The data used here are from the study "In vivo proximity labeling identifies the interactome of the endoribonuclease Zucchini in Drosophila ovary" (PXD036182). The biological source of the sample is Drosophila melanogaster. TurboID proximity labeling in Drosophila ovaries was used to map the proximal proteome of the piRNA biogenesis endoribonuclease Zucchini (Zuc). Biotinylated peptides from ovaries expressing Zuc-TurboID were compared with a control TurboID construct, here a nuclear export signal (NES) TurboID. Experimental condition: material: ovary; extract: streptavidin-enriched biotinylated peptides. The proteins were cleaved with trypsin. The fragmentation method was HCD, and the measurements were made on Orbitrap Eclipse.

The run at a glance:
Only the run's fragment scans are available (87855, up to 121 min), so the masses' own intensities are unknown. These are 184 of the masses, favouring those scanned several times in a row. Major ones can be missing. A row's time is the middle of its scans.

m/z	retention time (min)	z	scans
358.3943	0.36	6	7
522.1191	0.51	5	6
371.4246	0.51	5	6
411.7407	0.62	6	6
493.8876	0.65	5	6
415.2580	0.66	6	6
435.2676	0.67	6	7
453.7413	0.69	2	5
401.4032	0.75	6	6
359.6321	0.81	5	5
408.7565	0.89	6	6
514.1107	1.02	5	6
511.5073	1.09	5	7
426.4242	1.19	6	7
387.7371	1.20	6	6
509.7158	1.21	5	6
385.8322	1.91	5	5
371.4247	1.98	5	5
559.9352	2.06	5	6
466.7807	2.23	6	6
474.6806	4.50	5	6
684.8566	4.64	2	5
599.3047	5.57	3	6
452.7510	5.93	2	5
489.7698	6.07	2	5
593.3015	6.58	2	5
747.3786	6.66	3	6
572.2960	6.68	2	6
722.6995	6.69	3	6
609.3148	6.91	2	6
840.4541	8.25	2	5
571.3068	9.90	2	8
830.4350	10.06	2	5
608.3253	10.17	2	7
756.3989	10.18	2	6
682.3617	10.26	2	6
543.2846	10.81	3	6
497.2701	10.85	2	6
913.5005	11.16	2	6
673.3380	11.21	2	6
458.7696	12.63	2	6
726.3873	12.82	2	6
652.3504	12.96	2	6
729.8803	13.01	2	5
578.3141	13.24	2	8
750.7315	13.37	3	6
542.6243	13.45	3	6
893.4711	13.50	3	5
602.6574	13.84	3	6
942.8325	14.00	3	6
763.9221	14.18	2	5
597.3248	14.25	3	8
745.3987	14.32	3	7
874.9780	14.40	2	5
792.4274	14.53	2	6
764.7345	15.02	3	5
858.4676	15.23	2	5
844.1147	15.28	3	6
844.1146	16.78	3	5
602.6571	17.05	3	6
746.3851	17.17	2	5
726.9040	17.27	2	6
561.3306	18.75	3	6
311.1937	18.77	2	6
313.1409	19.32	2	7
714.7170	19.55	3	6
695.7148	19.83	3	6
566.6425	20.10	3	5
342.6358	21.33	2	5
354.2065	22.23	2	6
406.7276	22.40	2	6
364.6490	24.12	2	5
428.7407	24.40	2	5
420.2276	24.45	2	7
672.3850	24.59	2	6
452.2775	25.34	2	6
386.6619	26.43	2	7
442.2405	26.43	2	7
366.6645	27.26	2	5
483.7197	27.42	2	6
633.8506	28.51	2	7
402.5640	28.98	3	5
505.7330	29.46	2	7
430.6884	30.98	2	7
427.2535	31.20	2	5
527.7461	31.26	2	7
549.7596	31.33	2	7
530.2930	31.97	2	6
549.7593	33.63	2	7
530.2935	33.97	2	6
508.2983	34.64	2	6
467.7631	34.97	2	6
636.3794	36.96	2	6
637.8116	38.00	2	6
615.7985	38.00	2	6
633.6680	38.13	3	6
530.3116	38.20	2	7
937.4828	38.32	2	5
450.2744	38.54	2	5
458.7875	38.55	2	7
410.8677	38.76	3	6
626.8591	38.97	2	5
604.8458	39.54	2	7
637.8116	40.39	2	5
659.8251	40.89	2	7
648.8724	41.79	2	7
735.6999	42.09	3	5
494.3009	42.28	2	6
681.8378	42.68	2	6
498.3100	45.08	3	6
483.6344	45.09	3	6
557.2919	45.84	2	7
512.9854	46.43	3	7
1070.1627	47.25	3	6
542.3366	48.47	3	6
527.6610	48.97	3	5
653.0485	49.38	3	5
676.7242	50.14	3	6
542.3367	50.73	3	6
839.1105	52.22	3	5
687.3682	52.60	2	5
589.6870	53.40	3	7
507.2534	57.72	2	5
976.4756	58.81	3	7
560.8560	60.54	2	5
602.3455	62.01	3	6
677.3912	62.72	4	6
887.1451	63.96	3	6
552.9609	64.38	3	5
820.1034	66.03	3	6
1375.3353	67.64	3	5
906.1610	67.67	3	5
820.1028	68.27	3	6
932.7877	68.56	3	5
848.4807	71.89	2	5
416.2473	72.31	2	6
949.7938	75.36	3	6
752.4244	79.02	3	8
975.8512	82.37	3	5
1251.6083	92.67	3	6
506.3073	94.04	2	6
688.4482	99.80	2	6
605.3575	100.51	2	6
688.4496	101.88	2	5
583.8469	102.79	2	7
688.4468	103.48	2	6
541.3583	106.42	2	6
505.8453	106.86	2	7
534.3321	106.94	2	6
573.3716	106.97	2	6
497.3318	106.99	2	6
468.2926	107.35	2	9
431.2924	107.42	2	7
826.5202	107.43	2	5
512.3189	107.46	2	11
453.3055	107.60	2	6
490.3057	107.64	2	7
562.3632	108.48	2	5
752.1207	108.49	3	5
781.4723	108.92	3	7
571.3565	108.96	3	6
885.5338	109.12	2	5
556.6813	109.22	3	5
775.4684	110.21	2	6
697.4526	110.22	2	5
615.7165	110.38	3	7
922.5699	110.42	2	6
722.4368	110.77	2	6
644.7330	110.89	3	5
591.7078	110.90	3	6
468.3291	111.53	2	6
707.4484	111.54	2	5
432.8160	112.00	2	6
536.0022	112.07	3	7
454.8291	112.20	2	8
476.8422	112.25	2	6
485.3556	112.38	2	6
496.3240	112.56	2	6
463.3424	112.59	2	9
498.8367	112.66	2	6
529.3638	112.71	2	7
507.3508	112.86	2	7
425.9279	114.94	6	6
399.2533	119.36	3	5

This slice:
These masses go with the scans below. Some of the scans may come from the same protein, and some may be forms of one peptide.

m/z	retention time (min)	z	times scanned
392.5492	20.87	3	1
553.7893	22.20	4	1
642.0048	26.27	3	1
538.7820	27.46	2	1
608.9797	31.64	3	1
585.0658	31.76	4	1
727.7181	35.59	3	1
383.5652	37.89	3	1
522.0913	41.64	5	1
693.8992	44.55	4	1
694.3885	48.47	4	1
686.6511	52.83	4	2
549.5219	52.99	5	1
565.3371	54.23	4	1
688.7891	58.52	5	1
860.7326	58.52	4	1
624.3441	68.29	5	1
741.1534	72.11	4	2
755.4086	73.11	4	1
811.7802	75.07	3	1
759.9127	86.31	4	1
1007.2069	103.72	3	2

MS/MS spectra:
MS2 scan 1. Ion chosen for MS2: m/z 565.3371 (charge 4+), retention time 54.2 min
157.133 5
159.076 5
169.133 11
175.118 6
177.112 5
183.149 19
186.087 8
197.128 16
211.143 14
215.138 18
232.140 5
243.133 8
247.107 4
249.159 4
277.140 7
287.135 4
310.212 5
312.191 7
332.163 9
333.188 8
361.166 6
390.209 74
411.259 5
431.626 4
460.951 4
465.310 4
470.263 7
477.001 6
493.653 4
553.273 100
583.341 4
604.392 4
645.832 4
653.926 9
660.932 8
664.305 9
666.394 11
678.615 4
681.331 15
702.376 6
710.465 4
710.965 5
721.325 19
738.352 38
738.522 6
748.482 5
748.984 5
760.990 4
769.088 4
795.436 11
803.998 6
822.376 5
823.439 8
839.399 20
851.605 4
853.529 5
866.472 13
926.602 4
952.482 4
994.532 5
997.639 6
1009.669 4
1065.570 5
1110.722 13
Matches:
1. VPLTSALKAKILALTGQYGTGR: secure
From: Calcium-transporting ATPase sarcoplasmic/endoplasmic reticulum type (SERCA, P22700)
What each peak is:
m/z 553.273: y5
m/z 390.209: y4
m/z 738.352: y7
m/z 839.399: y8
m/z 183.149: PL-CO internal
m/z 721.325: y7-NH3
m/z 215.138: LT internal
m/z 197.128: b2
m/z 681.331: y6
m/z 211.143: PL internal
m/z 169.133: a2
m/z 653.926: b13 2+
m/z 332.163: y6-H2O 2+
m/z 664.305: y6-NH3
m/z 333.188: y3
m/z 186.087: GQ internal
m/z 312.191: PLT internal
m/z 470.263: PLTSA internal
m/z 277.140: y5 2+
m/z 175.118: y1
m/z 361.166: y7-NH3 2+
m/z 159.076: SA internal
m/z 853.529: b17 2+
m/z 411.259: b4
m/z 822.376: y8-NH3
m/z 310.212: b3
m/z 232.140: y2
m/z 710.965: b14 2+ isotope
m/z 952.482: y9
m/z 583.341: PLTSAL internal
m/z 710.465: b14 2+
m/z 287.135: TGQ internal
m/z 760.990: b15 2+
Probable second peptide in the scan: IELYAEKVAARGLC[Carbamidomethyl]AIAQAESLRYK, 5+, precursor 565.51. Ions: b2 243.133, y5 666.394, y6 795.436, y7 866.472, y8 994.532, y9 1065.570

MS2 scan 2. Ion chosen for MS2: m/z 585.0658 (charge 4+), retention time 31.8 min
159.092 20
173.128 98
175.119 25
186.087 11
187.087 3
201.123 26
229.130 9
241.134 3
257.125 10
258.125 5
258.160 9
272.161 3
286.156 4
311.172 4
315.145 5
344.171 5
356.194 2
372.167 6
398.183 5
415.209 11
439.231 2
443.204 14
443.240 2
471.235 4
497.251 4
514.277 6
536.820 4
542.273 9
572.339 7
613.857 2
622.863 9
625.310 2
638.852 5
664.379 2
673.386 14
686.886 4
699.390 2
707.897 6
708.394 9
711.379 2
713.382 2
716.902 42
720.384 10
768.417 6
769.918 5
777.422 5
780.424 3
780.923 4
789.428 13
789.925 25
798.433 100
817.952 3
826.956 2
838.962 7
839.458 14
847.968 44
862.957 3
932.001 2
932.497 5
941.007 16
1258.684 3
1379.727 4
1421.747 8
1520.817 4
Matches:
1. TVAGGAWVYSTTAAASVRSAVRR: secure
From: Large ribosomal subunit protein eL43 (RpL37A, Q9VMU4)
What each peak is:
m/z 798.433: y15 2+
m/z 173.128: a2
m/z 847.968: y16 2+
m/z 716.902: y14 2+
m/z 201.123: b2
m/z 789.925: y15-NH3 2+
m/z 175.119: y1
m/z 159.092: Imm-W
m/z 941.007: y17 2+
m/z 673.386: y13 2+
m/z 839.458: y16-NH3 2+
m/z 789.428: y15-H2O 2+
m/z 186.087: AGG internal
m/z 257.125: AGGA internal
m/z 708.394: y14-NH3 2+
m/z 258.160: WV-CO internal
m/z 622.863: y12 2+
m/z 838.962: y16-H2O 2+
m/z 572.339: y11 2+
m/z 372.167: GGAW internal
m/z 707.897: y14-H2O 2+
m/z 258.125: AW internal
m/z 932.497: y17-NH3 2+
m/z 315.145: GAW internal
m/z 286.156: WV internal
m/z 311.172: b4-H2O
m/z 536.820: y10 2+
m/z 272.161: b3
m/z 932.001: y17-H2O 2+
m/z 664.379: y13-H2O 2+
m/z 613.857: y12-H2O 2+
m/z 625.310: b7-H2O
m/z 439.231: b6-H2O

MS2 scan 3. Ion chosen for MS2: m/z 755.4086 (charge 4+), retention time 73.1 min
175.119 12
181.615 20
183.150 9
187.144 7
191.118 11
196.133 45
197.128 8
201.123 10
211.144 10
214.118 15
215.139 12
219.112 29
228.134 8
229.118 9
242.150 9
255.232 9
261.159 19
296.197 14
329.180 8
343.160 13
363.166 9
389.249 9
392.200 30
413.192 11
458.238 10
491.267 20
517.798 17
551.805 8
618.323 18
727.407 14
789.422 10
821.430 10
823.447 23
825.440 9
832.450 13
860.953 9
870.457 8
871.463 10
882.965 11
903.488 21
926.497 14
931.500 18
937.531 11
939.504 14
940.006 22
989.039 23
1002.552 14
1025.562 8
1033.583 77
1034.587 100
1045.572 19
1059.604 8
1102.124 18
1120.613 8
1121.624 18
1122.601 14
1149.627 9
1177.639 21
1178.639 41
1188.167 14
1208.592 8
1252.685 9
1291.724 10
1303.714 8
Matches:
1. [Carbamidomethyl]-VGEATETALIVLAEKLNSFSVNKSGLDR: outside chance
From: Calcium-transporting ATPase sarcoplasmic/endoplasmic reticulum type (SERCA, P22700), if the peptide is right
What each peak is:
m/z 989.039: y18 2+
m/z 940.006: b18-H2O 2+
m/z 1045.572: y19 2+
m/z 1102.124: y20 2+
m/z 214.118: b2
m/z 939.504: y17 2+
m/z 1188.167: y22 2+
m/z 343.160: b3
m/z 175.119: y1
m/z 882.965: y16 2+
m/z 871.463: y8-NH3
m/z 789.422: y7
m/z 1252.685: y23 2+

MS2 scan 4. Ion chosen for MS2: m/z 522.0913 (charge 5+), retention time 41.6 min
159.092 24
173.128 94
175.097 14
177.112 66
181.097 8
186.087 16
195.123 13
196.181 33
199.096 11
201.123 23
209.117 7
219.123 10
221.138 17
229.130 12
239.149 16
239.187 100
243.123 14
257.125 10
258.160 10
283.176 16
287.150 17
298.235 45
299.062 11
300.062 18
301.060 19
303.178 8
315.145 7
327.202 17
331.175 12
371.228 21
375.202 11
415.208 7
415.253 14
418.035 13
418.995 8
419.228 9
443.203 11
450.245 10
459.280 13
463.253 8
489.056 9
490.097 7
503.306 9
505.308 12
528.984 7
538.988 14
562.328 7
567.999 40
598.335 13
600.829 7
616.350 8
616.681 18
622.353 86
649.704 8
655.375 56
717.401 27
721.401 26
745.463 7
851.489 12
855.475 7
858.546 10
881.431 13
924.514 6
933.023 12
Compared with scan 2, this peptide measures about 269.19 Da heavier. The peaks in common include that scan's b2. Moved by the same mass, divided by the ion's charge: that scan's y14 2+ to 851.489 (y16 2+ here), y15 2+ to 933.023 (y17 2+ here).
Matches:
1. TVAGGAWVYSTTAAASVRSAVRRLR: probable
From: Large ribosomal subunit protein eL43 (RpL37A, Q9VMU4)
What each peak is:
m/z 173.128: a2
m/z 622.353: y17 3+
m/z 655.375: y18 3+
m/z 567.999: y16 3+
m/z 717.401: y19 3+
m/z 159.092: Imm-W
m/z 201.123: b2
m/z 186.087: AGG internal
m/z 538.988: y15 3+
m/z 933.023: y17 2+
m/z 505.308: y14 3+
m/z 851.489: y16 2+
m/z 257.125: AGGA internal
m/z 315.145: GAW internal
m/z 924.514: y17-NH3 2+

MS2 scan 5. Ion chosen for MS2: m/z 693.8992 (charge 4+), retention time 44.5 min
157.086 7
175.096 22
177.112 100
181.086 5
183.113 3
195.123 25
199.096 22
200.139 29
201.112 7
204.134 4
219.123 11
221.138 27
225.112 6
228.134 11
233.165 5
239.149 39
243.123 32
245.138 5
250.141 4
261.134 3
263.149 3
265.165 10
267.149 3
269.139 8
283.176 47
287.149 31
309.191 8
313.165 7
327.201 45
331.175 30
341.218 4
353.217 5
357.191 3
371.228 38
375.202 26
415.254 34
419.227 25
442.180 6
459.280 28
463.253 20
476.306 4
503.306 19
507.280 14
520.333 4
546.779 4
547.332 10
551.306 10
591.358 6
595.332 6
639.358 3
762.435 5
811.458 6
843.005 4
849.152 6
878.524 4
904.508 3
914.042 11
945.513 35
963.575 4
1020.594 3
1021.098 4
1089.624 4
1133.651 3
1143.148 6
Matches:
1. NILFSGTNVAAGKARGVVIGTGLSTAIGK: probable
From: Calcium-transporting ATPase sarcoplasmic/endoplasmic reticulum type (SERCA, P22700)
What each peak is:
m/z 371.228: y4-NH3
m/z 200.139: a2
m/z 914.042: y20 2+
m/z 228.134: b2
m/z 1143.148: y25 2+
m/z 849.152: y27 3+
m/z 811.458: y26 3+
m/z 762.435: y25 3+
m/z 1021.098: y22 2+ isotope
m/z 341.218: b3
m/z 843.005: y18 2+
m/z 878.524: y19 2+
m/z 963.575: y21 2+
m/z 204.134: y2
m/z 904.508: y10
m/z 1020.594: y22 2+

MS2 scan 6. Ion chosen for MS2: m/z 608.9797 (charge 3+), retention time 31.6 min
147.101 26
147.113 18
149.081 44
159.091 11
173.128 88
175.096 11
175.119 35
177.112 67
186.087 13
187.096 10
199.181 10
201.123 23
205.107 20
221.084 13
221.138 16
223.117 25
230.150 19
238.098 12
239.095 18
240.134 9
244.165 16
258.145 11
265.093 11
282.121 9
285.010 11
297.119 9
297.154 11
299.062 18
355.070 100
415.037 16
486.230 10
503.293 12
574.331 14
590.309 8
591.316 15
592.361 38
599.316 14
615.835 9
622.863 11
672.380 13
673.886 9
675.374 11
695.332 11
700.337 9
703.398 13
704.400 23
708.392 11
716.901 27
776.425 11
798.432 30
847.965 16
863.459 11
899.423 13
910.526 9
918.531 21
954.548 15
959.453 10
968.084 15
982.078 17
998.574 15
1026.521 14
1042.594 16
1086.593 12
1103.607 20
Matches:
1. [Carbamidomethyl]-TVAGGAWVYSTTAAASVR: outside chance
From: Large ribosomal subunit protein eL43 (RpL37A, Q9VMU4), if the peptide is right
What each peak is:
m/z 175.119: y1
m/z 230.150: a2
m/z 574.331: y6
m/z 1026.521: y10
m/z 503.293: y5
m/z 159.091: Imm-W
m/z 258.145: b2
m/z 776.425: y8
m/z 863.459: y9
m/z 675.374: y7
m/z 240.134: b2-H2O
m/z 700.337: b7

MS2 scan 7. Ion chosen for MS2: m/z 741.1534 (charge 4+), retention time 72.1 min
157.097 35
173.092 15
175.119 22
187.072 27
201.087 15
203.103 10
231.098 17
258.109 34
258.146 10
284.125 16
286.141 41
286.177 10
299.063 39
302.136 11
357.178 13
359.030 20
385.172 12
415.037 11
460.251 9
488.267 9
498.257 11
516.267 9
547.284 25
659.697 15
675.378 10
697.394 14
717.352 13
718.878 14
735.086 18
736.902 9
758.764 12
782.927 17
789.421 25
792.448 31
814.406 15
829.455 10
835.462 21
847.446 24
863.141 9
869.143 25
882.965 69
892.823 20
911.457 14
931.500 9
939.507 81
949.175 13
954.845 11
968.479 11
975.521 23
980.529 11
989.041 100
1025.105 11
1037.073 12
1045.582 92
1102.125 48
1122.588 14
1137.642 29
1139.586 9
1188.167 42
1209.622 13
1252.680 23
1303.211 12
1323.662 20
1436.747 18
Matches:
1. VGEATETALIVLAEKLNSFSVNKSGLDR: secure
From: Calcium-transporting ATPase sarcoplasmic/endoplasmic reticulum type (SERCA, P22700)
What each peak is:
m/z 989.041: y18 2+
m/z 1045.582: y19 2+
m/z 939.507: y17 2+
m/z 882.965: y16 2+
m/z 1102.125: y20 2+
m/z 1188.167: y22 2+
m/z 286.141: b3
m/z 157.097: b2
m/z 258.109: GEA internal
m/z 792.448: y22 3+
m/z 1137.642: y21 2+
m/z 187.072: GE internal
m/z 789.421: y7
m/z 547.284: y5
m/z 869.143: y24 3+
m/z 847.446: y15 2+
m/z 975.521: y9
m/z 1252.680: y23 2+
m/z 175.119: y1
m/z 835.462: y23 3+
m/z 1323.662: y12
m/z 892.823: y25 3+
m/z 735.086: y20 3+
m/z 1436.747: y13
m/z 782.927: y14 2+
m/z 231.098: TE internal
m/z 284.125: EAT-H2O internal
m/z 173.092: AT internal
m/z 659.697: y18 3+
m/z 201.087: EA internal
m/z 718.878: y13 2+
m/z 697.394: y19 3+
m/z 1122.588: y10
m/z 1209.622: y11
m/z 357.178: b4
m/z 758.764: y21 3+
m/z 1303.211: y24 2+
m/z 1037.073: y19-NH3 2+
m/z 302.136: EAT internal
m/z 954.845: y27 3+
m/z 980.529: y18-NH3 2+
m/z 286.177: TAL internal
m/z 258.146: a3
m/z 203.103: TE-CO internal
m/z 675.378: y6
m/z 736.902: precursor-NH3 4+
m/z 460.251: y4
m/z 488.267: y9 2+

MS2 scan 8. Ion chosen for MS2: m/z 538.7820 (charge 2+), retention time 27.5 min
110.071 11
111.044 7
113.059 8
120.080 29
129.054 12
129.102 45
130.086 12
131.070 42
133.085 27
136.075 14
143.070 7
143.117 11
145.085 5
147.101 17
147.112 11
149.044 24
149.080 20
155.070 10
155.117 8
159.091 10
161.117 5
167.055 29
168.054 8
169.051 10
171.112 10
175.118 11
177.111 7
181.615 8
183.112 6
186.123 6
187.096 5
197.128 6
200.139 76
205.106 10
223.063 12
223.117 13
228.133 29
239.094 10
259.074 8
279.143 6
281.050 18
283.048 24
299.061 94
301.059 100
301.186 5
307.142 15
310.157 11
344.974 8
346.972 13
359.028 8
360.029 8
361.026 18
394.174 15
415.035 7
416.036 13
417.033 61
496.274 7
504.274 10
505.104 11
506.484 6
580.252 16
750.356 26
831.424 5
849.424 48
Matches:
1. [Carbamidomethyl]-AVVGIWSC[Carbamidomethyl]K: favoured
From: Large ribosomal subunit protein eL43 (RpL37A, Q9VMU4), if the peptide is right
What each peak is:
m/z 200.139: a2
m/z 849.424: y7
m/z 129.102: y1-H2O
m/z 228.133: b2
m/z 750.356: y6
m/z 580.252: y4
m/z 307.142: y2
m/z 394.174: y3
m/z 130.086: y1-NH3
m/z 147.112: y1
m/z 159.091: Imm-W

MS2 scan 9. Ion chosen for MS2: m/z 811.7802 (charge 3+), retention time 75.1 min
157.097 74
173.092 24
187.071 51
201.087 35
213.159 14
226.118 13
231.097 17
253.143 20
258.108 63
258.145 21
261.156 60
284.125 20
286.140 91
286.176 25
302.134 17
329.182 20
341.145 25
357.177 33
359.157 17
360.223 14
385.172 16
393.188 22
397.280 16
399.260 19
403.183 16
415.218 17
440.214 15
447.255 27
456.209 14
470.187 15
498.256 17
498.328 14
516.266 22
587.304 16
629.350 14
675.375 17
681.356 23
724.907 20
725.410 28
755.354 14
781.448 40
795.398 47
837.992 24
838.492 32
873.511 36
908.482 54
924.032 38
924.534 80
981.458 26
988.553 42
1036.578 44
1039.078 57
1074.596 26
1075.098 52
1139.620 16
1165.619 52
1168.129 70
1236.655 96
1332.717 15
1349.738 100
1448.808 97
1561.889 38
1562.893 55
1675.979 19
Relative to scan 7, this peptide measures about 528.27 Da lighter. Shared peaks include that scan's b2, b3 and b4. Shifted by that mass: scan 7's y7 to 261.156 (y2 here), y9 to 447.255 (y4 here), y11 to 681.356 (y6 here), y12 to 795.398 (y7 here), y13 to 908.482 (y8 here).
Matches:
1. VGEATETALIVLAEKLNSFSVNK: secure
From: Calcium-transporting ATPase sarcoplasmic/endoplasmic reticulum type (SERCA, P22700)
What each peak is:
m/z 1349.738: y12
m/z 1448.808: y13
m/z 1236.655: y11
m/z 286.140: b3
m/z 924.534: y17 2+ isotope
m/z 157.097: b2
m/z 258.108: GEA internal
m/z 261.156: y2
m/z 1039.078: y19 2+
m/z 1562.893: y14 isotope
m/z 908.482: y8
m/z 1165.619: y10
m/z 1075.098: y20 2+ isotope
m/z 187.071: GE internal
m/z 795.398: y7
m/z 1036.578: y9
m/z 988.553: y18 2+
m/z 781.448: y14 2+
m/z 1561.889: y14
m/z 924.032: y17 2+
m/z 873.511: y16 2+
m/z 201.087: EA internal
m/z 357.177: b4
m/z 838.492: y15 2+ isotope
m/z 725.410: y13 2+ isotope
m/z 447.255: y4
m/z 1074.596: y20 2+
m/z 286.176: TAL internal
m/z 173.092: AT internal
m/z 837.992: y15 2+
m/z 681.356: y6
m/z 258.145: a3
m/z 329.182: a4
m/z 724.907: y13 2+
m/z 284.125: EAT-H2O internal
m/z 399.260: TALI internal
m/z 302.134: EAT internal
m/z 415.218: ETAL internal
m/z 675.375: y12 2+
m/z 359.157: GEAT internal
m/z 231.097: TE internal
m/z 397.280: ALIV internal
m/z 403.183: ATET internal
m/z 1332.717: y12-NH3
m/z 440.214: b5-H2O
m/z 213.159: IV internal
m/z 360.223: y3

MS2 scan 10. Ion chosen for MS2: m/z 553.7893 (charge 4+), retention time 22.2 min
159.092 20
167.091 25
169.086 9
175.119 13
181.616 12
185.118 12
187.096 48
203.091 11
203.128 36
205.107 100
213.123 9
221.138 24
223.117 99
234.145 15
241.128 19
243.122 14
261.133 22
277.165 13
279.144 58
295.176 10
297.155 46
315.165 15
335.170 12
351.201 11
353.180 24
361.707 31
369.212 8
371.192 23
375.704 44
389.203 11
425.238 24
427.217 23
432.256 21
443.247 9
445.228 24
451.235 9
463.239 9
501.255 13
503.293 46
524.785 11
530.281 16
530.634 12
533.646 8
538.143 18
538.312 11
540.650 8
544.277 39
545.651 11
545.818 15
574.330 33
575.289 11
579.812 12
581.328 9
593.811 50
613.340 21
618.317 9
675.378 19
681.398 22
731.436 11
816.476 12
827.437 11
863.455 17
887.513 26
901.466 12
Matches:
1. C[Carbamidomethyl]KRTVAGGAWVYSTTAAASVR: secure
From: Large ribosomal subunit protein eL43 (RpL37A, Q9VMU4)
What each peak is:
m/z 223.117: b3 2+
m/z 593.811: b11 2+
m/z 503.293: y5
m/z 544.277: b10 2+
m/z 574.330: y6
m/z 432.256: y4
m/z 159.092: Imm-W
m/z 675.378: y7
m/z 863.455: y9
m/z 315.165: TAAA internal
m/z 175.119: y1
m/z 901.466: b9
m/z 451.235: b9 2+

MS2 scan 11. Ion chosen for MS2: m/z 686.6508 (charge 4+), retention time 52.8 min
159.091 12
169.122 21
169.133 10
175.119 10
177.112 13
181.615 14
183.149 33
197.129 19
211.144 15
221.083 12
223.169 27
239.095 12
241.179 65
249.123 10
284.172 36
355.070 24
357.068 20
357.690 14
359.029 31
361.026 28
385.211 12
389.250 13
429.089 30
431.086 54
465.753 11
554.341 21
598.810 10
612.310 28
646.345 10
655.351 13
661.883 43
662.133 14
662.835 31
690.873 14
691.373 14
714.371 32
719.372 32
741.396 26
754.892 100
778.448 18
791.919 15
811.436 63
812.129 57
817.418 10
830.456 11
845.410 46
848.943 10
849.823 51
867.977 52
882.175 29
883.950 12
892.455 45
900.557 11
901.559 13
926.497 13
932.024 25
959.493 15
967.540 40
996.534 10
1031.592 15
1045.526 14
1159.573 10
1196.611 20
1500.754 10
Matches:
1. VPLTSALKAKILALTGQYGTGRDTLR: secure
From: Calcium-transporting ATPase sarcoplasmic/endoplasmic reticulum type (SERCA, P22700)
What each peak is:
m/z 754.892: y14 2+
m/z 811.436: y15 2+
m/z 812.129: y23 3+
m/z 867.977: y16 2+
m/z 849.823: y24 3+
m/z 661.883: y25 4+
m/z 967.540: y18 2+
m/z 719.372: y13 2+
m/z 662.835: y12 2+
m/z 882.175: y25 3+
m/z 612.310: y11 2+
m/z 932.024: y17 2+
m/z 197.129: b2
m/z 778.448: y22 3+
m/z 1031.592: y19 2+
m/z 662.133: y25 4+ isotope
m/z 389.250: y3
m/z 175.119: y1
m/z 169.133: a2

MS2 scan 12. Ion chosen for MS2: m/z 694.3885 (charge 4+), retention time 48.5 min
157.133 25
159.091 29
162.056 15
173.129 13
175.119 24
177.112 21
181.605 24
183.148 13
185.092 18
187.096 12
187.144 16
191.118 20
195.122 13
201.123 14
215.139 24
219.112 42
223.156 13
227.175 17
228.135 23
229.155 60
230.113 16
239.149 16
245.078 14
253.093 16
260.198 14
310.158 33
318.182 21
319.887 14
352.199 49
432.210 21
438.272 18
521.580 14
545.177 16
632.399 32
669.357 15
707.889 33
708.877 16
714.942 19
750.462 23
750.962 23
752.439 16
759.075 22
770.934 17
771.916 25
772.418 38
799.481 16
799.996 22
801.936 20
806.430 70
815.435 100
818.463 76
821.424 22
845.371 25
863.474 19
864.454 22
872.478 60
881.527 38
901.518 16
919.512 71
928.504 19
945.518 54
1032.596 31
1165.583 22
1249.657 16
Matches:
1. ITHIYSTTLRIDQSILTGESVSVIK: probable
From: Calcium-transporting ATPase sarcoplasmic/endoplasmic reticulum type (SERCA, P22700)
What each peak is:
m/z 815.435: b14 2+
m/z 818.463: y8
m/z 919.512: y9
m/z 806.430: b14-H2O 2+
m/z 352.199: b3
m/z 772.418: b13 2+ isotope
m/z 707.889: b12 2+
m/z 632.399: y6
m/z 1032.596: y10
m/z 771.916: b13 2+
m/z 215.139: b2
m/z 1249.657: b23-NH3 2+
m/z 187.144: a2
m/z 260.198: y2

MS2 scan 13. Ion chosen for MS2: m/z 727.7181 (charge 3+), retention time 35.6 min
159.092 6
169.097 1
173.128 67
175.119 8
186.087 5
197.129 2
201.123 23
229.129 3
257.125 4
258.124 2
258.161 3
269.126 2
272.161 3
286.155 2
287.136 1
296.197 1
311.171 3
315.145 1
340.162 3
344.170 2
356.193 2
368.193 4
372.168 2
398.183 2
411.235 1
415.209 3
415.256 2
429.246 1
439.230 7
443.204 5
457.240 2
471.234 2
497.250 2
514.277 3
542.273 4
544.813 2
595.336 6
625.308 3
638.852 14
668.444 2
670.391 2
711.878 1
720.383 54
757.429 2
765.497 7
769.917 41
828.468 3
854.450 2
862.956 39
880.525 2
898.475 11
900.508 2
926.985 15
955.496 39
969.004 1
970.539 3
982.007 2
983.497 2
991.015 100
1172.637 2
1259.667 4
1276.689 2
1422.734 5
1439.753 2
Against scan 2, the neutral mass is about 156.10 Da lighter. Shared peaks include that scan's b2, b3 and y1. Moved by the same mass, divided by the ion's charge: scan 2's y12 2+ to 544.813 (y11 2+ here), y13 2+ to 595.336 (y12 2+ here), y14 2+ to 638.852 (y13 2+ here), y15 2+ to 720.383 (y14 2+ here), y16 2+ to 769.917 (y15 2+ here).
Matches:
1. TVAGGAWVYSTTAAASVRSAVR: secure
From: Large ribosomal subunit protein eL43 (RpL37A, Q9VMU4)
What each peak is:
m/z 991.015: y20 2+
m/z 173.128: a2
m/z 720.383: y14 2+
m/z 769.917: y15 2+
m/z 862.956: y16 2+
m/z 955.496: y19 2+
m/z 201.123: b2
m/z 926.985: y18 2+
m/z 638.852: y13 2+
m/z 898.475: y17 2+
m/z 175.119: y1
m/z 439.230: b6-H2O
m/z 159.092: Imm-W
m/z 595.336: y12 2+
m/z 1422.734: y14-NH3
m/z 186.087: AGG internal
m/z 257.125: AGGA internal
m/z 368.193: b5-H2O
m/z 1259.667: y13-NH3
m/z 272.161: b3
m/z 258.161: WV-CO internal
m/z 311.171: b4-H2O
m/z 625.308: b7-H2O
m/z 828.468: y8-NH3
m/z 970.539: y10-NH3
m/z 1439.753: y14
m/z 544.813: y11 2+
m/z 1276.689: y13
m/z 757.429: y7-NH3
m/z 854.450: y16-NH3 2+
m/z 258.124: AW internal
m/z 1172.637: y12-NH3
m/z 286.155: WV internal
m/z 982.007: y20-H2O 2+
m/z 372.168: GGAW internal
m/z 457.240: b6
m/z 315.145: GAW internal
m/z 429.246: a6

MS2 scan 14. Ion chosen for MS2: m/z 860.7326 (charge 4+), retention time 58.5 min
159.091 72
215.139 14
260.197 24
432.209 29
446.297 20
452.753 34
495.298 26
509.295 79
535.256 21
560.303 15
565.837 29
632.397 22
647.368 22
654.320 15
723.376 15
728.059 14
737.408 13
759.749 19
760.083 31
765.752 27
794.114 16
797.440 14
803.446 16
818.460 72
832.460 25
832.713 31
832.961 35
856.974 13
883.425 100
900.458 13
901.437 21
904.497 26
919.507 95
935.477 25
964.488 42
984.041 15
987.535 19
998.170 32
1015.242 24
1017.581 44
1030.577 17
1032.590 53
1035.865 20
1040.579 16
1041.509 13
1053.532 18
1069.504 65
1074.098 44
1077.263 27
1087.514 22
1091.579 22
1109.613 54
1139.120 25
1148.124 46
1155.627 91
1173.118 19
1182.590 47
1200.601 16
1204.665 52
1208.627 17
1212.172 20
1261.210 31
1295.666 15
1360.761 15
Relative to scan 12, this peptide measures about 665.38 Da heavier. Shared peaks include scan 12's y2, y6, y8, y9 and y10. Shifted by that mass, divided by the ion's charge: that scan's b3 to 1017.581 (b9 here), b12 2+ to 1040.579 (b18 2+ here), b14 2+ to 1148.124 (b20 2+ here).
Matches:
1. IPADIRITHIYSTTLRIDQSILTGESVSVIK: secure
From: Calcium-transporting ATPase sarcoplasmic/endoplasmic reticulum type (SERCA, P22700)
What each peak is:
m/z 919.507: y9
m/z 1155.627: y21 2+
m/z 509.295: b9 2+
m/z 818.460: y8
m/z 1109.613: y30 3+
m/z 1032.590: y10
m/z 1204.665: b21 2+
m/z 1148.124: b20 2+
m/z 1017.581: b9
m/z 1074.098: y20 2+
m/z 832.961: y30 4+ 2nd isotope
m/z 832.713: y30 4+ isotope
m/z 1261.210: b22 2+
m/z 565.837: b10 2+
m/z 765.752: b20 3+
m/z 1077.263: y29 3+
m/z 1139.120: b20-H2O 2+
m/z 832.460: y30 4+
m/z 1015.242: y27 3+
m/z 260.197: y2
m/z 647.368: b11 2+
m/z 632.397: y6
m/z 446.297: y4
m/z 1212.172: y22 2+
m/z 1030.577: y19 2+
m/z 803.446: b21 3+
m/z 1040.579: b18 2+
m/z 1360.761: y13
m/z 215.139: y4-NH3 2+

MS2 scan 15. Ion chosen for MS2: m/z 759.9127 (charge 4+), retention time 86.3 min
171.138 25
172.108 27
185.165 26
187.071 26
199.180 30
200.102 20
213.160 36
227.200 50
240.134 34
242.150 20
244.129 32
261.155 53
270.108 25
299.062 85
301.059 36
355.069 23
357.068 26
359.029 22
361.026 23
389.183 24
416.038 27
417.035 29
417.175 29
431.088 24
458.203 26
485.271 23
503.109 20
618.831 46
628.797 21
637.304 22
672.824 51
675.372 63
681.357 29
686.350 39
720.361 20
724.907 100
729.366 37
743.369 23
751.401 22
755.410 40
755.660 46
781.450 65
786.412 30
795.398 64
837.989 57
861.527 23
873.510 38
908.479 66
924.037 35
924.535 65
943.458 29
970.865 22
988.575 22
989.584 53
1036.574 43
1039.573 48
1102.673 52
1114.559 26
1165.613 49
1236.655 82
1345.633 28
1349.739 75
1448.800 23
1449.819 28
Against scan 9, this peptide measures about 603.30 Da heavier. Recurring here: scan 9's y12, y12 2+, y13, y13 2+, y14 2+, y15 2+, y16 2+ and y17 2+.
Matches:
1. QAFEKVGEATETALIVLAEKLNSFSVNK: secure
From: Calcium-transporting ATPase sarcoplasmic/endoplasmic reticulum type (SERCA, P22700)
What each peak is:
m/z 724.907: y13 2+
m/z 1236.655: y11
m/z 1349.739: y12
m/z 908.479: y8
m/z 924.535: y17 2+ isotope
m/z 781.450: y14 2+
m/z 795.398: y7
m/z 675.372: y12 2+
m/z 837.989: y15 2+
m/z 261.155: y2
m/z 672.824: b13-H2O 2+
m/z 1165.613: y10
m/z 755.660: precursor-NH3 4+
m/z 618.831: y11 2+
m/z 1036.574: y9
m/z 755.410: precursor-H2O 4+
m/z 686.350: b6-NH3
m/z 873.510: y16 2+
m/z 729.366: b14-H2O 2+
m/z 213.160: IV internal
m/z 924.037: y17 2+
m/z 244.129: y2-NH3
m/z 943.458: b9-NH3
m/z 681.357: y6
m/z 1345.633: b13-NH3
m/z 172.108: a2
m/z 187.071: GE internal
m/z 458.203: b4-H2O
m/z 185.165: IV-CO internal
m/z 1448.800: y13
m/z 743.369: b7-NH3
m/z 485.271: EKLN internal
m/z 637.304: b12-H2O 2+
m/z 200.102: b2

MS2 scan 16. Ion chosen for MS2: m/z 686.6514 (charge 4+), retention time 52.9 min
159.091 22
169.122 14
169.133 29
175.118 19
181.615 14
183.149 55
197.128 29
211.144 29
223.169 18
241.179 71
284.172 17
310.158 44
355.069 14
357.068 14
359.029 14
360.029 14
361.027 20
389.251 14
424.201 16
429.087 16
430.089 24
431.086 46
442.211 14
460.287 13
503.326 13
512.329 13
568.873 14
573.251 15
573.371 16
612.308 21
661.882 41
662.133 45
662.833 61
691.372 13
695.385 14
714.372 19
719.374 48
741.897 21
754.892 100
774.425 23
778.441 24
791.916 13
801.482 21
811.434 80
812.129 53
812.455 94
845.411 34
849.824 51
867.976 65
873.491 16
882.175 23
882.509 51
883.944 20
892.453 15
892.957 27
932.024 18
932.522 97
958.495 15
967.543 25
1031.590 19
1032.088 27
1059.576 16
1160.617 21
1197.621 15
Same precursor as scan 11 and at about the same time. Shared peaks include scan 11's y17 2+, y18 2+, y19 2+, y22 3+, y23 3+, y24 3+, y25 3+ and y25 4+.
Matches:
1. VPLTSALKAKILALTGQYGTGRDTLR: secure
From: Calcium-transporting ATPase sarcoplasmic/endoplasmic reticulum type (SERCA, P22700)
What each peak is:
m/z 754.892: y14 2+
m/z 811.434: y15 2+
m/z 867.976: y16 2+
m/z 662.833: y12 2+
m/z 812.129: y23 3+
m/z 882.509: y25 3+ isotope
m/z 849.824: y24 3+
m/z 719.374: y13 2+
m/z 662.133: y25 4+ isotope
m/z 661.882: y25 4+
m/z 169.133: a2
m/z 197.128: b2
m/z 1032.088: y19 2+ isotope
m/z 967.543: y18 2+
m/z 778.441: y22 3+
m/z 882.175: y25 3+
m/z 612.308: y11 2+
m/z 175.118: y1
m/z 1031.590: y19 2+
m/z 932.024: y17 2+
m/z 389.251: y3
Probable second peptide in the scan: NVTWVIVNLC[Carbamidomethyl]R, 2+, precursor 687.37. Ions: y6 774.425, y7 873.491, y8 1059.576, y9 1160.617

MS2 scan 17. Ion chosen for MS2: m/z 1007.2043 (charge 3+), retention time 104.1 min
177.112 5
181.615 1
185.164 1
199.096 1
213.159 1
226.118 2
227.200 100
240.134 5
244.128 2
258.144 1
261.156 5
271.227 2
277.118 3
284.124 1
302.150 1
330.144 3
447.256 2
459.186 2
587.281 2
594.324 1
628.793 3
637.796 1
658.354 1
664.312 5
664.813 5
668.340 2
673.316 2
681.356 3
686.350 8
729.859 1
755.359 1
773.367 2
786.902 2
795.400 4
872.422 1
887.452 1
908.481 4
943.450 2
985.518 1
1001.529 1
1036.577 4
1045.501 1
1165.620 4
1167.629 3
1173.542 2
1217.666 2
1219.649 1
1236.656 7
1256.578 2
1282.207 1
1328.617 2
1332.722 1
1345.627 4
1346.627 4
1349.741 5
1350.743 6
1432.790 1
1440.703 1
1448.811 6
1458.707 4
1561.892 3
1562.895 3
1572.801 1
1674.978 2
Against scan 15, this peptide measures about 17.03 Da lighter. Recurring here: scan 15's y6, y7, y8, y9, y10, y11, y12 and y13.
Matches:
1. [Gln->pyro-Glu]-QAFEKVGEATETALIVLAEKLNSFSVNK: secure
From: Calcium-transporting ATPase sarcoplasmic/endoplasmic reticulum type (SERCA, P22700)
What each peak is:
m/z 686.350: b6
m/z 1236.656: y11
m/z 1448.811: y13
m/z 1350.743: y12 isotope
m/z 1349.741: y12
m/z 240.134: EK-H2O internal
m/z 664.813: b13-H2O 2+ isotope
m/z 664.312: b13-H2O 2+
m/z 261.156: y2
m/z 795.400: y7
m/z 1165.620: y10
m/z 908.481: y8
m/z 1458.707: b14
m/z 1346.627: b13 isotope
m/z 1036.577: y9
m/z 1345.627: b13
m/z 1167.629: y22 2+
m/z 277.118: FE internal
m/z 628.793: b12-H2O 2+
m/z 1562.895: y14 isotope
m/z 681.356: y6
m/z 1561.892: y14
m/z 330.144: b3
m/z 668.340: b6-H2O
m/z 447.256: y4
m/z 1674.978: y15
m/z 673.316: b13 2+
m/z 459.186: b4
m/z 1173.542: b11
m/z 587.281: b5
m/z 943.450: b9
m/z 1256.578: b12-H2O
m/z 244.128: y2-NH3
m/z 594.324: y5
m/z 658.354: a6
m/z 1440.703: b14-H2O
m/z 729.859: b14 2+
m/z 637.796: b12 2+
m/z 1001.529: precursor-NH3 3+
m/z 258.144: EK internal
m/z 185.164: IV-CO internal
m/z 302.150: a3
m/z 1332.722: y12-NH3
m/z 213.159: IV internal

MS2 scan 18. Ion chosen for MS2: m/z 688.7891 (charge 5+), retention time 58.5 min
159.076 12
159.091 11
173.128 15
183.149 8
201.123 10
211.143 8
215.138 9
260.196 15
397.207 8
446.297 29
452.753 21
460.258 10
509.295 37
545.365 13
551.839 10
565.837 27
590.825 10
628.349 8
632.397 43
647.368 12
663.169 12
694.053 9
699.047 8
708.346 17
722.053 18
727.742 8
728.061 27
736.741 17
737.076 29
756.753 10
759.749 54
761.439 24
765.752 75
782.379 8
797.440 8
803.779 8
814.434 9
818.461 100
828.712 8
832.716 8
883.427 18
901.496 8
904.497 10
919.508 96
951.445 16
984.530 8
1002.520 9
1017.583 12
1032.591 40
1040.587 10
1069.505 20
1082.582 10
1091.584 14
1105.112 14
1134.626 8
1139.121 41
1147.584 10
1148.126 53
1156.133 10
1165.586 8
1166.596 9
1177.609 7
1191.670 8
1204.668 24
Same neutral mass as scan 14, at another charge and at about the same time. Shared peaks include scan 14's b20 3+, b21 2+, y2, y4, y6, y8, y9 and y10.
Matches:
1. IPADIRITHIYSTTLRIDQSILTGESVSVIK: secure
From: Calcium-transporting ATPase sarcoplasmic/endoplasmic reticulum type (SERCA, P22700)
What each peak is:
m/z 818.461: y8
m/z 919.508: y9
m/z 765.752: b20 3+
m/z 1148.126: b20 2+
m/z 632.397: y6
m/z 1139.121: b20-H2O 2+
m/z 1032.591: y10
m/z 509.295: b9 2+
m/z 446.297: y4
m/z 737.076: b19 3+ isotope
m/z 565.837: b10 2+
m/z 761.439: y7
m/z 1204.668: b21 2+
m/z 736.741: b19 3+
m/z 260.196: y2
m/z 173.128: SI-CO internal
m/z 545.365: y5
m/z 159.076: TG internal
m/z 647.368: b11 2+
m/z 1017.583: b9
m/z 1040.587: b18 2+
m/z 460.258: y9 2+
m/z 201.123: SI internal
m/z 215.138: y4-NH3 2+
m/z 694.053: b18 3+
m/z 901.496: y9-H2O
m/z 183.149: a2
m/z 397.207: b4
m/z 211.143: b2

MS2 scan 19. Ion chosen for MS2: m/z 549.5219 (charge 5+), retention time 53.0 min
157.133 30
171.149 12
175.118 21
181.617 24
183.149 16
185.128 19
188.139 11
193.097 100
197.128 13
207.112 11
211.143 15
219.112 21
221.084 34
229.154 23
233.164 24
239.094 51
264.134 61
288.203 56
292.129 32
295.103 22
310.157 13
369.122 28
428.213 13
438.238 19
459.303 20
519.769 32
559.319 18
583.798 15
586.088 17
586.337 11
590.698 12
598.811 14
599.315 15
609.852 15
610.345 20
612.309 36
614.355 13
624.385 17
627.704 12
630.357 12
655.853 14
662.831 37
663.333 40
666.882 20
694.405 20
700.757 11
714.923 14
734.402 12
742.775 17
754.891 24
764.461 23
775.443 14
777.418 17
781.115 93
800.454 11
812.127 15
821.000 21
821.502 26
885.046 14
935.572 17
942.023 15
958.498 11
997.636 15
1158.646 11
Same neutral mass as scan 11, in a different charge state and at about the same time. The peaks in common include that scan's b2, y1, y11 2+, y12 2+, y14 2+ and y23 3+.
Matches:
1. VPLTSALKAKILALTGQYGTGRDTLR: probable
From: Calcium-transporting ATPase sarcoplasmic/endoplasmic reticulum type (SERCA, P22700)
What each peak is:
m/z 288.203: y2
m/z 663.333: y12 2+ isotope
m/z 662.831: y12 2+
m/z 612.309: y11 2+
m/z 519.769: y9 2+
m/z 754.891: y14 2+
m/z 175.118: y1
m/z 438.238: y8 2+
m/z 583.798: y10 2+
m/z 812.127: y23 3+
m/z 197.128: b2
m/z 1158.646: y22-NH3 2+

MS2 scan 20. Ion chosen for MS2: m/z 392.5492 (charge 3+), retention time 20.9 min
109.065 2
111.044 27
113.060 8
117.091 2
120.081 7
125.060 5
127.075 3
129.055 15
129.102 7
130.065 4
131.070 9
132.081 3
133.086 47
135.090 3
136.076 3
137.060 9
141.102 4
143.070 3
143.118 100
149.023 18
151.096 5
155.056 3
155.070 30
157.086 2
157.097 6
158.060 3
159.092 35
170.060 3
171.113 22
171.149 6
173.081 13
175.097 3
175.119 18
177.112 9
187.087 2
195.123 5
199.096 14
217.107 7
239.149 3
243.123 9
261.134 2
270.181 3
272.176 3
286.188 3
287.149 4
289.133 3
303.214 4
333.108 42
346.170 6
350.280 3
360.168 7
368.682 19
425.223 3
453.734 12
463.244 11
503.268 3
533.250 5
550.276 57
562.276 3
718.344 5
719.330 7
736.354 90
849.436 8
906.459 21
Matches:
1. AVVGIWSC[Carbamidomethyl]KR: secure
From: Large ribosomal subunit protein eL43 (RpL37A, Q9VMU4)
What each peak is:
m/z 143.118: a2
m/z 736.354: y5
m/z 550.276: y4
m/z 159.092: Imm-W
m/z 171.113: b2
m/z 906.459: y7
m/z 368.682: y5 2+
m/z 175.119: y1
m/z 453.734: y7 2+
m/z 463.244: y3
m/z 849.436: y6
m/z 129.102: VG-CO internal
m/z 360.168: y5-NH3 2+
m/z 719.330: y5-NH3
m/z 157.097: VG internal
m/z 533.250: y4-NH3
m/z 718.344: y5-H2O
m/z 303.214: y2
m/z 503.268: y8 2+
m/z 425.223: y6 2+
m/z 286.188: y2-NH3
m/z 270.181: b3
m/z 289.133: C[Carbamidomethyl]K internal

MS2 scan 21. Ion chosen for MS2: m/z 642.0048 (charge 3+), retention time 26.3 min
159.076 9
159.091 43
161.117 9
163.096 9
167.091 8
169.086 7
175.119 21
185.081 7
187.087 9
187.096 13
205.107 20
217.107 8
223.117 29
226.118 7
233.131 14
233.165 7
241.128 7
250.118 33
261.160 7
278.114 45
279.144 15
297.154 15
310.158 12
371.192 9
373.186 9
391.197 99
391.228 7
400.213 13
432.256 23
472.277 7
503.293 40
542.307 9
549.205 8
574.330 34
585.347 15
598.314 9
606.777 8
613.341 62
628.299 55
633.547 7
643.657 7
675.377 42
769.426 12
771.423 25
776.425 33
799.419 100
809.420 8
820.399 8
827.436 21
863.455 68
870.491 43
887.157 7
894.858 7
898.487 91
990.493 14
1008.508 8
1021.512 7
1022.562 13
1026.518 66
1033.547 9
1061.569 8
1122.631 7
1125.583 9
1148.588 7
Compared with scan 10, this peptide measures about 288.14 Da lighter. The peaks in common include that scan's y1, y4, y5, y6, y7 and y9. Shifted by that mass, divided by the ion's charge: that scan's b9 to 613.341 (b7 here), b10 2+ to 400.213 (b8 2+ here).
Matches:
1. RTVAGGAWVYSTTAAASVR: secure
From: Large ribosomal subunit protein eL43 (RpL37A, Q9VMU4)
What each peak is:
m/z 799.419: b8
m/z 898.487: b9
m/z 863.455: y9
m/z 1026.518: y10
m/z 613.341: b7
m/z 159.091: Imm-W
m/z 870.491: a9
m/z 675.377: y7
m/z 503.293: y5
m/z 574.330: y6
m/z 776.425: y8
m/z 771.423: a8
m/z 432.256: y4
m/z 175.119: y1
m/z 585.347: a7
m/z 400.213: b8 2+
m/z 159.076: AS internal
m/z 542.307: b6
m/z 1125.583: y11
m/z 1008.508: y10-H2O
m/z 1148.588: b11
m/z 241.128: b2-NH3

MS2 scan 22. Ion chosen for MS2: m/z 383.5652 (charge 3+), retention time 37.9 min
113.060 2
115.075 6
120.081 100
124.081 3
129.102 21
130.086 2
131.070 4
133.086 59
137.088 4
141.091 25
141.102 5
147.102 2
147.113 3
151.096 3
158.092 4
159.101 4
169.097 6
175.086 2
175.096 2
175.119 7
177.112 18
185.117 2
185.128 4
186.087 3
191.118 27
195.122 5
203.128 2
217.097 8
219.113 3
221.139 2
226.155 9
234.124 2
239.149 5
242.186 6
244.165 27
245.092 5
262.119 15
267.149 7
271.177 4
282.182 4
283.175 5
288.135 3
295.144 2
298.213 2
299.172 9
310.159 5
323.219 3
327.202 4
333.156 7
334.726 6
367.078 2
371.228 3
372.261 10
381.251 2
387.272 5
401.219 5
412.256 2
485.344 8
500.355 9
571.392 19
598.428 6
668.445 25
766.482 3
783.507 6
Matches:
1. AFFNALIKPK: secure
From: RE02581p (Nrd1, Q5U158)
What each peak is:
m/z 120.081: Imm-F
m/z 191.118: a2
m/z 244.165: y2
m/z 129.102: y1-H2O
m/z 372.261: y3
m/z 226.155: y2-H2O
m/z 299.172: NAL internal
m/z 485.344: y4
m/z 333.156: FNA internal
m/z 598.428: y5
m/z 783.507: y7
m/z 219.113: b2
m/z 147.113: y1
m/z 766.482: y7-NH3
m/z 412.256: NALI internal
m/z 298.213: ALI internal
m/z 130.086: y1-NH3

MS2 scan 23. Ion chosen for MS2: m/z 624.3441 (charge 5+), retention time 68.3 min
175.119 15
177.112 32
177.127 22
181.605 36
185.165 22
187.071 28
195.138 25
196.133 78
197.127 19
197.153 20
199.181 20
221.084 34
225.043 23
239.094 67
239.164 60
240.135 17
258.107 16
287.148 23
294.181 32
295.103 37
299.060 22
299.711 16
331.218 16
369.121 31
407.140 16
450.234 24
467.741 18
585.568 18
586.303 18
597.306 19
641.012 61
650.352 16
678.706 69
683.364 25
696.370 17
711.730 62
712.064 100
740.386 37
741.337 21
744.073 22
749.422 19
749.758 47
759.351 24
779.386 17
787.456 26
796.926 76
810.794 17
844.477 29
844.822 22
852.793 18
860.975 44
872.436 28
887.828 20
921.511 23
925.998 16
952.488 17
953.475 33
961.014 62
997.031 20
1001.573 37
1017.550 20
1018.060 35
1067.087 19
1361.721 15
Compared with scan 7, this peptide measures about 156.10 Da heavier. Shared peaks include scan 7's y1. Moved by the same mass, divided by the ion's charge: scan 7's y13 2+ to 796.926 (y14 2+ here), y14 2+ to 860.975 (y15 2+ here), y16 2+ to 961.014 (y17 2+ here), y17 2+ to 1017.550 (y18 2+ here), y18 2+ to 1067.087 (y19 2+ here).
Matches:
1. VGEATETALIVLAEKLNSFSVNKSGLDRR: probable
From: Calcium-transporting ATPase sarcoplasmic/endoplasmic reticulum type (SERCA, P22700)
What each peak is:
m/z 712.064: y19 3+ isotope
m/z 796.926: y14 2+
m/z 678.706: y18 3+
m/z 961.014: y17 2+
m/z 711.730: y19 3+
m/z 641.012: y17 3+
m/z 749.758: y20 3+ isotope
m/z 860.975: y15 2+
m/z 740.386: y13 2+
m/z 1018.060: y18 2+ isotope
m/z 844.477: y23 3+
m/z 872.436: b9
m/z 683.364: y12 2+
m/z 759.351: b8
m/z 741.337: b8-H2O
m/z 1017.550: y18 2+
m/z 1067.087: y19 2+
m/z 749.422: y20 3+
m/z 810.794: y22 3+
m/z 331.218: y2
m/z 258.107: GEA internal
m/z 175.119: y1

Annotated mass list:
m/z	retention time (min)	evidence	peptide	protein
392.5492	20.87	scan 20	AVVGIWSC[Carbamidomethyl]KR	RpL37A
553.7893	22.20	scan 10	C[Carbamidomethyl]KRTVAGGAWVYSTTAAASVR	RpL37A
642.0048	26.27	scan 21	RTVAGGAWVYSTTAAASVR	RpL37A
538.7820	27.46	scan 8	[Carbamidomethyl]-AVVGIWSC[Carbamidomethyl]K (uncertain)	RpL37A, if the peptide is right
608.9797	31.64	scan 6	[Carbamidomethyl]-TVAGGAWVYSTTAAASVR (only a guess)	RpL37A, if the peptide is right
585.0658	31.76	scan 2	TVAGGAWVYSTTAAASVRSAVRR	RpL37A
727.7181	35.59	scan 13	TVAGGAWVYSTTAAASVRSAVR	RpL37A
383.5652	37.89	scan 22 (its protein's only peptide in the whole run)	AFFNALIKPK	Nrd1 (rests on one peptide)
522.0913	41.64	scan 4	TVAGGAWVYSTTAAASVRSAVRRLR	RpL37A
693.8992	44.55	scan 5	NILFSGTNVAAGKARGVVIGTGLSTAIGK	SERCA
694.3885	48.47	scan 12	ITHIYSTTLRIDQSILTGESVSVIK	SERCA
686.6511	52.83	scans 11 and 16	VPLTSALKAKILALTGQYGTGRDTLR	SERCA
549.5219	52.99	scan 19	VPLTSALKAKILALTGQYGTGRDTLR	SERCA
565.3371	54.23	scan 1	VPLTSALKAKILALTGQYGTGR	SERCA
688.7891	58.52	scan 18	IPADIRITHIYSTTLRIDQSILTGESVSVIK	SERCA
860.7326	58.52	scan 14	IPADIRITHIYSTTLRIDQSILTGESVSVIK	SERCA
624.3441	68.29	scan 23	VGEATETALIVLAEKLNSFSVNKSGLDRR	SERCA
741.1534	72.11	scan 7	VGEATETALIVLAEKLNSFSVNKSGLDR	SERCA
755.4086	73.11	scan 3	[Carbamidomethyl]-VGEATETALIVLAEKLNSFSVNKSGLDR (only a guess)	SERCA, if the peptide is right
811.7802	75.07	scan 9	VGEATETALIVLAEKLNSFSVNK	SERCA
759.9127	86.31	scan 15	QAFEKVGEATETALIVLAEKLNSFSVNK	SERCA
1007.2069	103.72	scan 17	[Gln->pyro-Glu]-QAFEKVGEATETALIVLAEKLNSFSVNK	SERCA

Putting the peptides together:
- Scans 1, 5, 7, 9, 11, 12, 14, 15, 16, 17, 18, 19 and 23: 9 peptides of Calcium-transporting ATPase sarcoplasmic/endoplasmic reticulum type (SERCA, P22700). These scans cover residues 159-189, 206-234, 432-465 and 535-560 of its 1020 residues. Scan 3 may belong here too.
- Scans 2, 4, 10, 13, 20 and 21: 6 peptides of Large ribosomal subunit protein eL43 (RpL37A, Q9VMU4). These scans cover residues 50-87 of its 92 residues. Scans 6 and 8 may belong here too.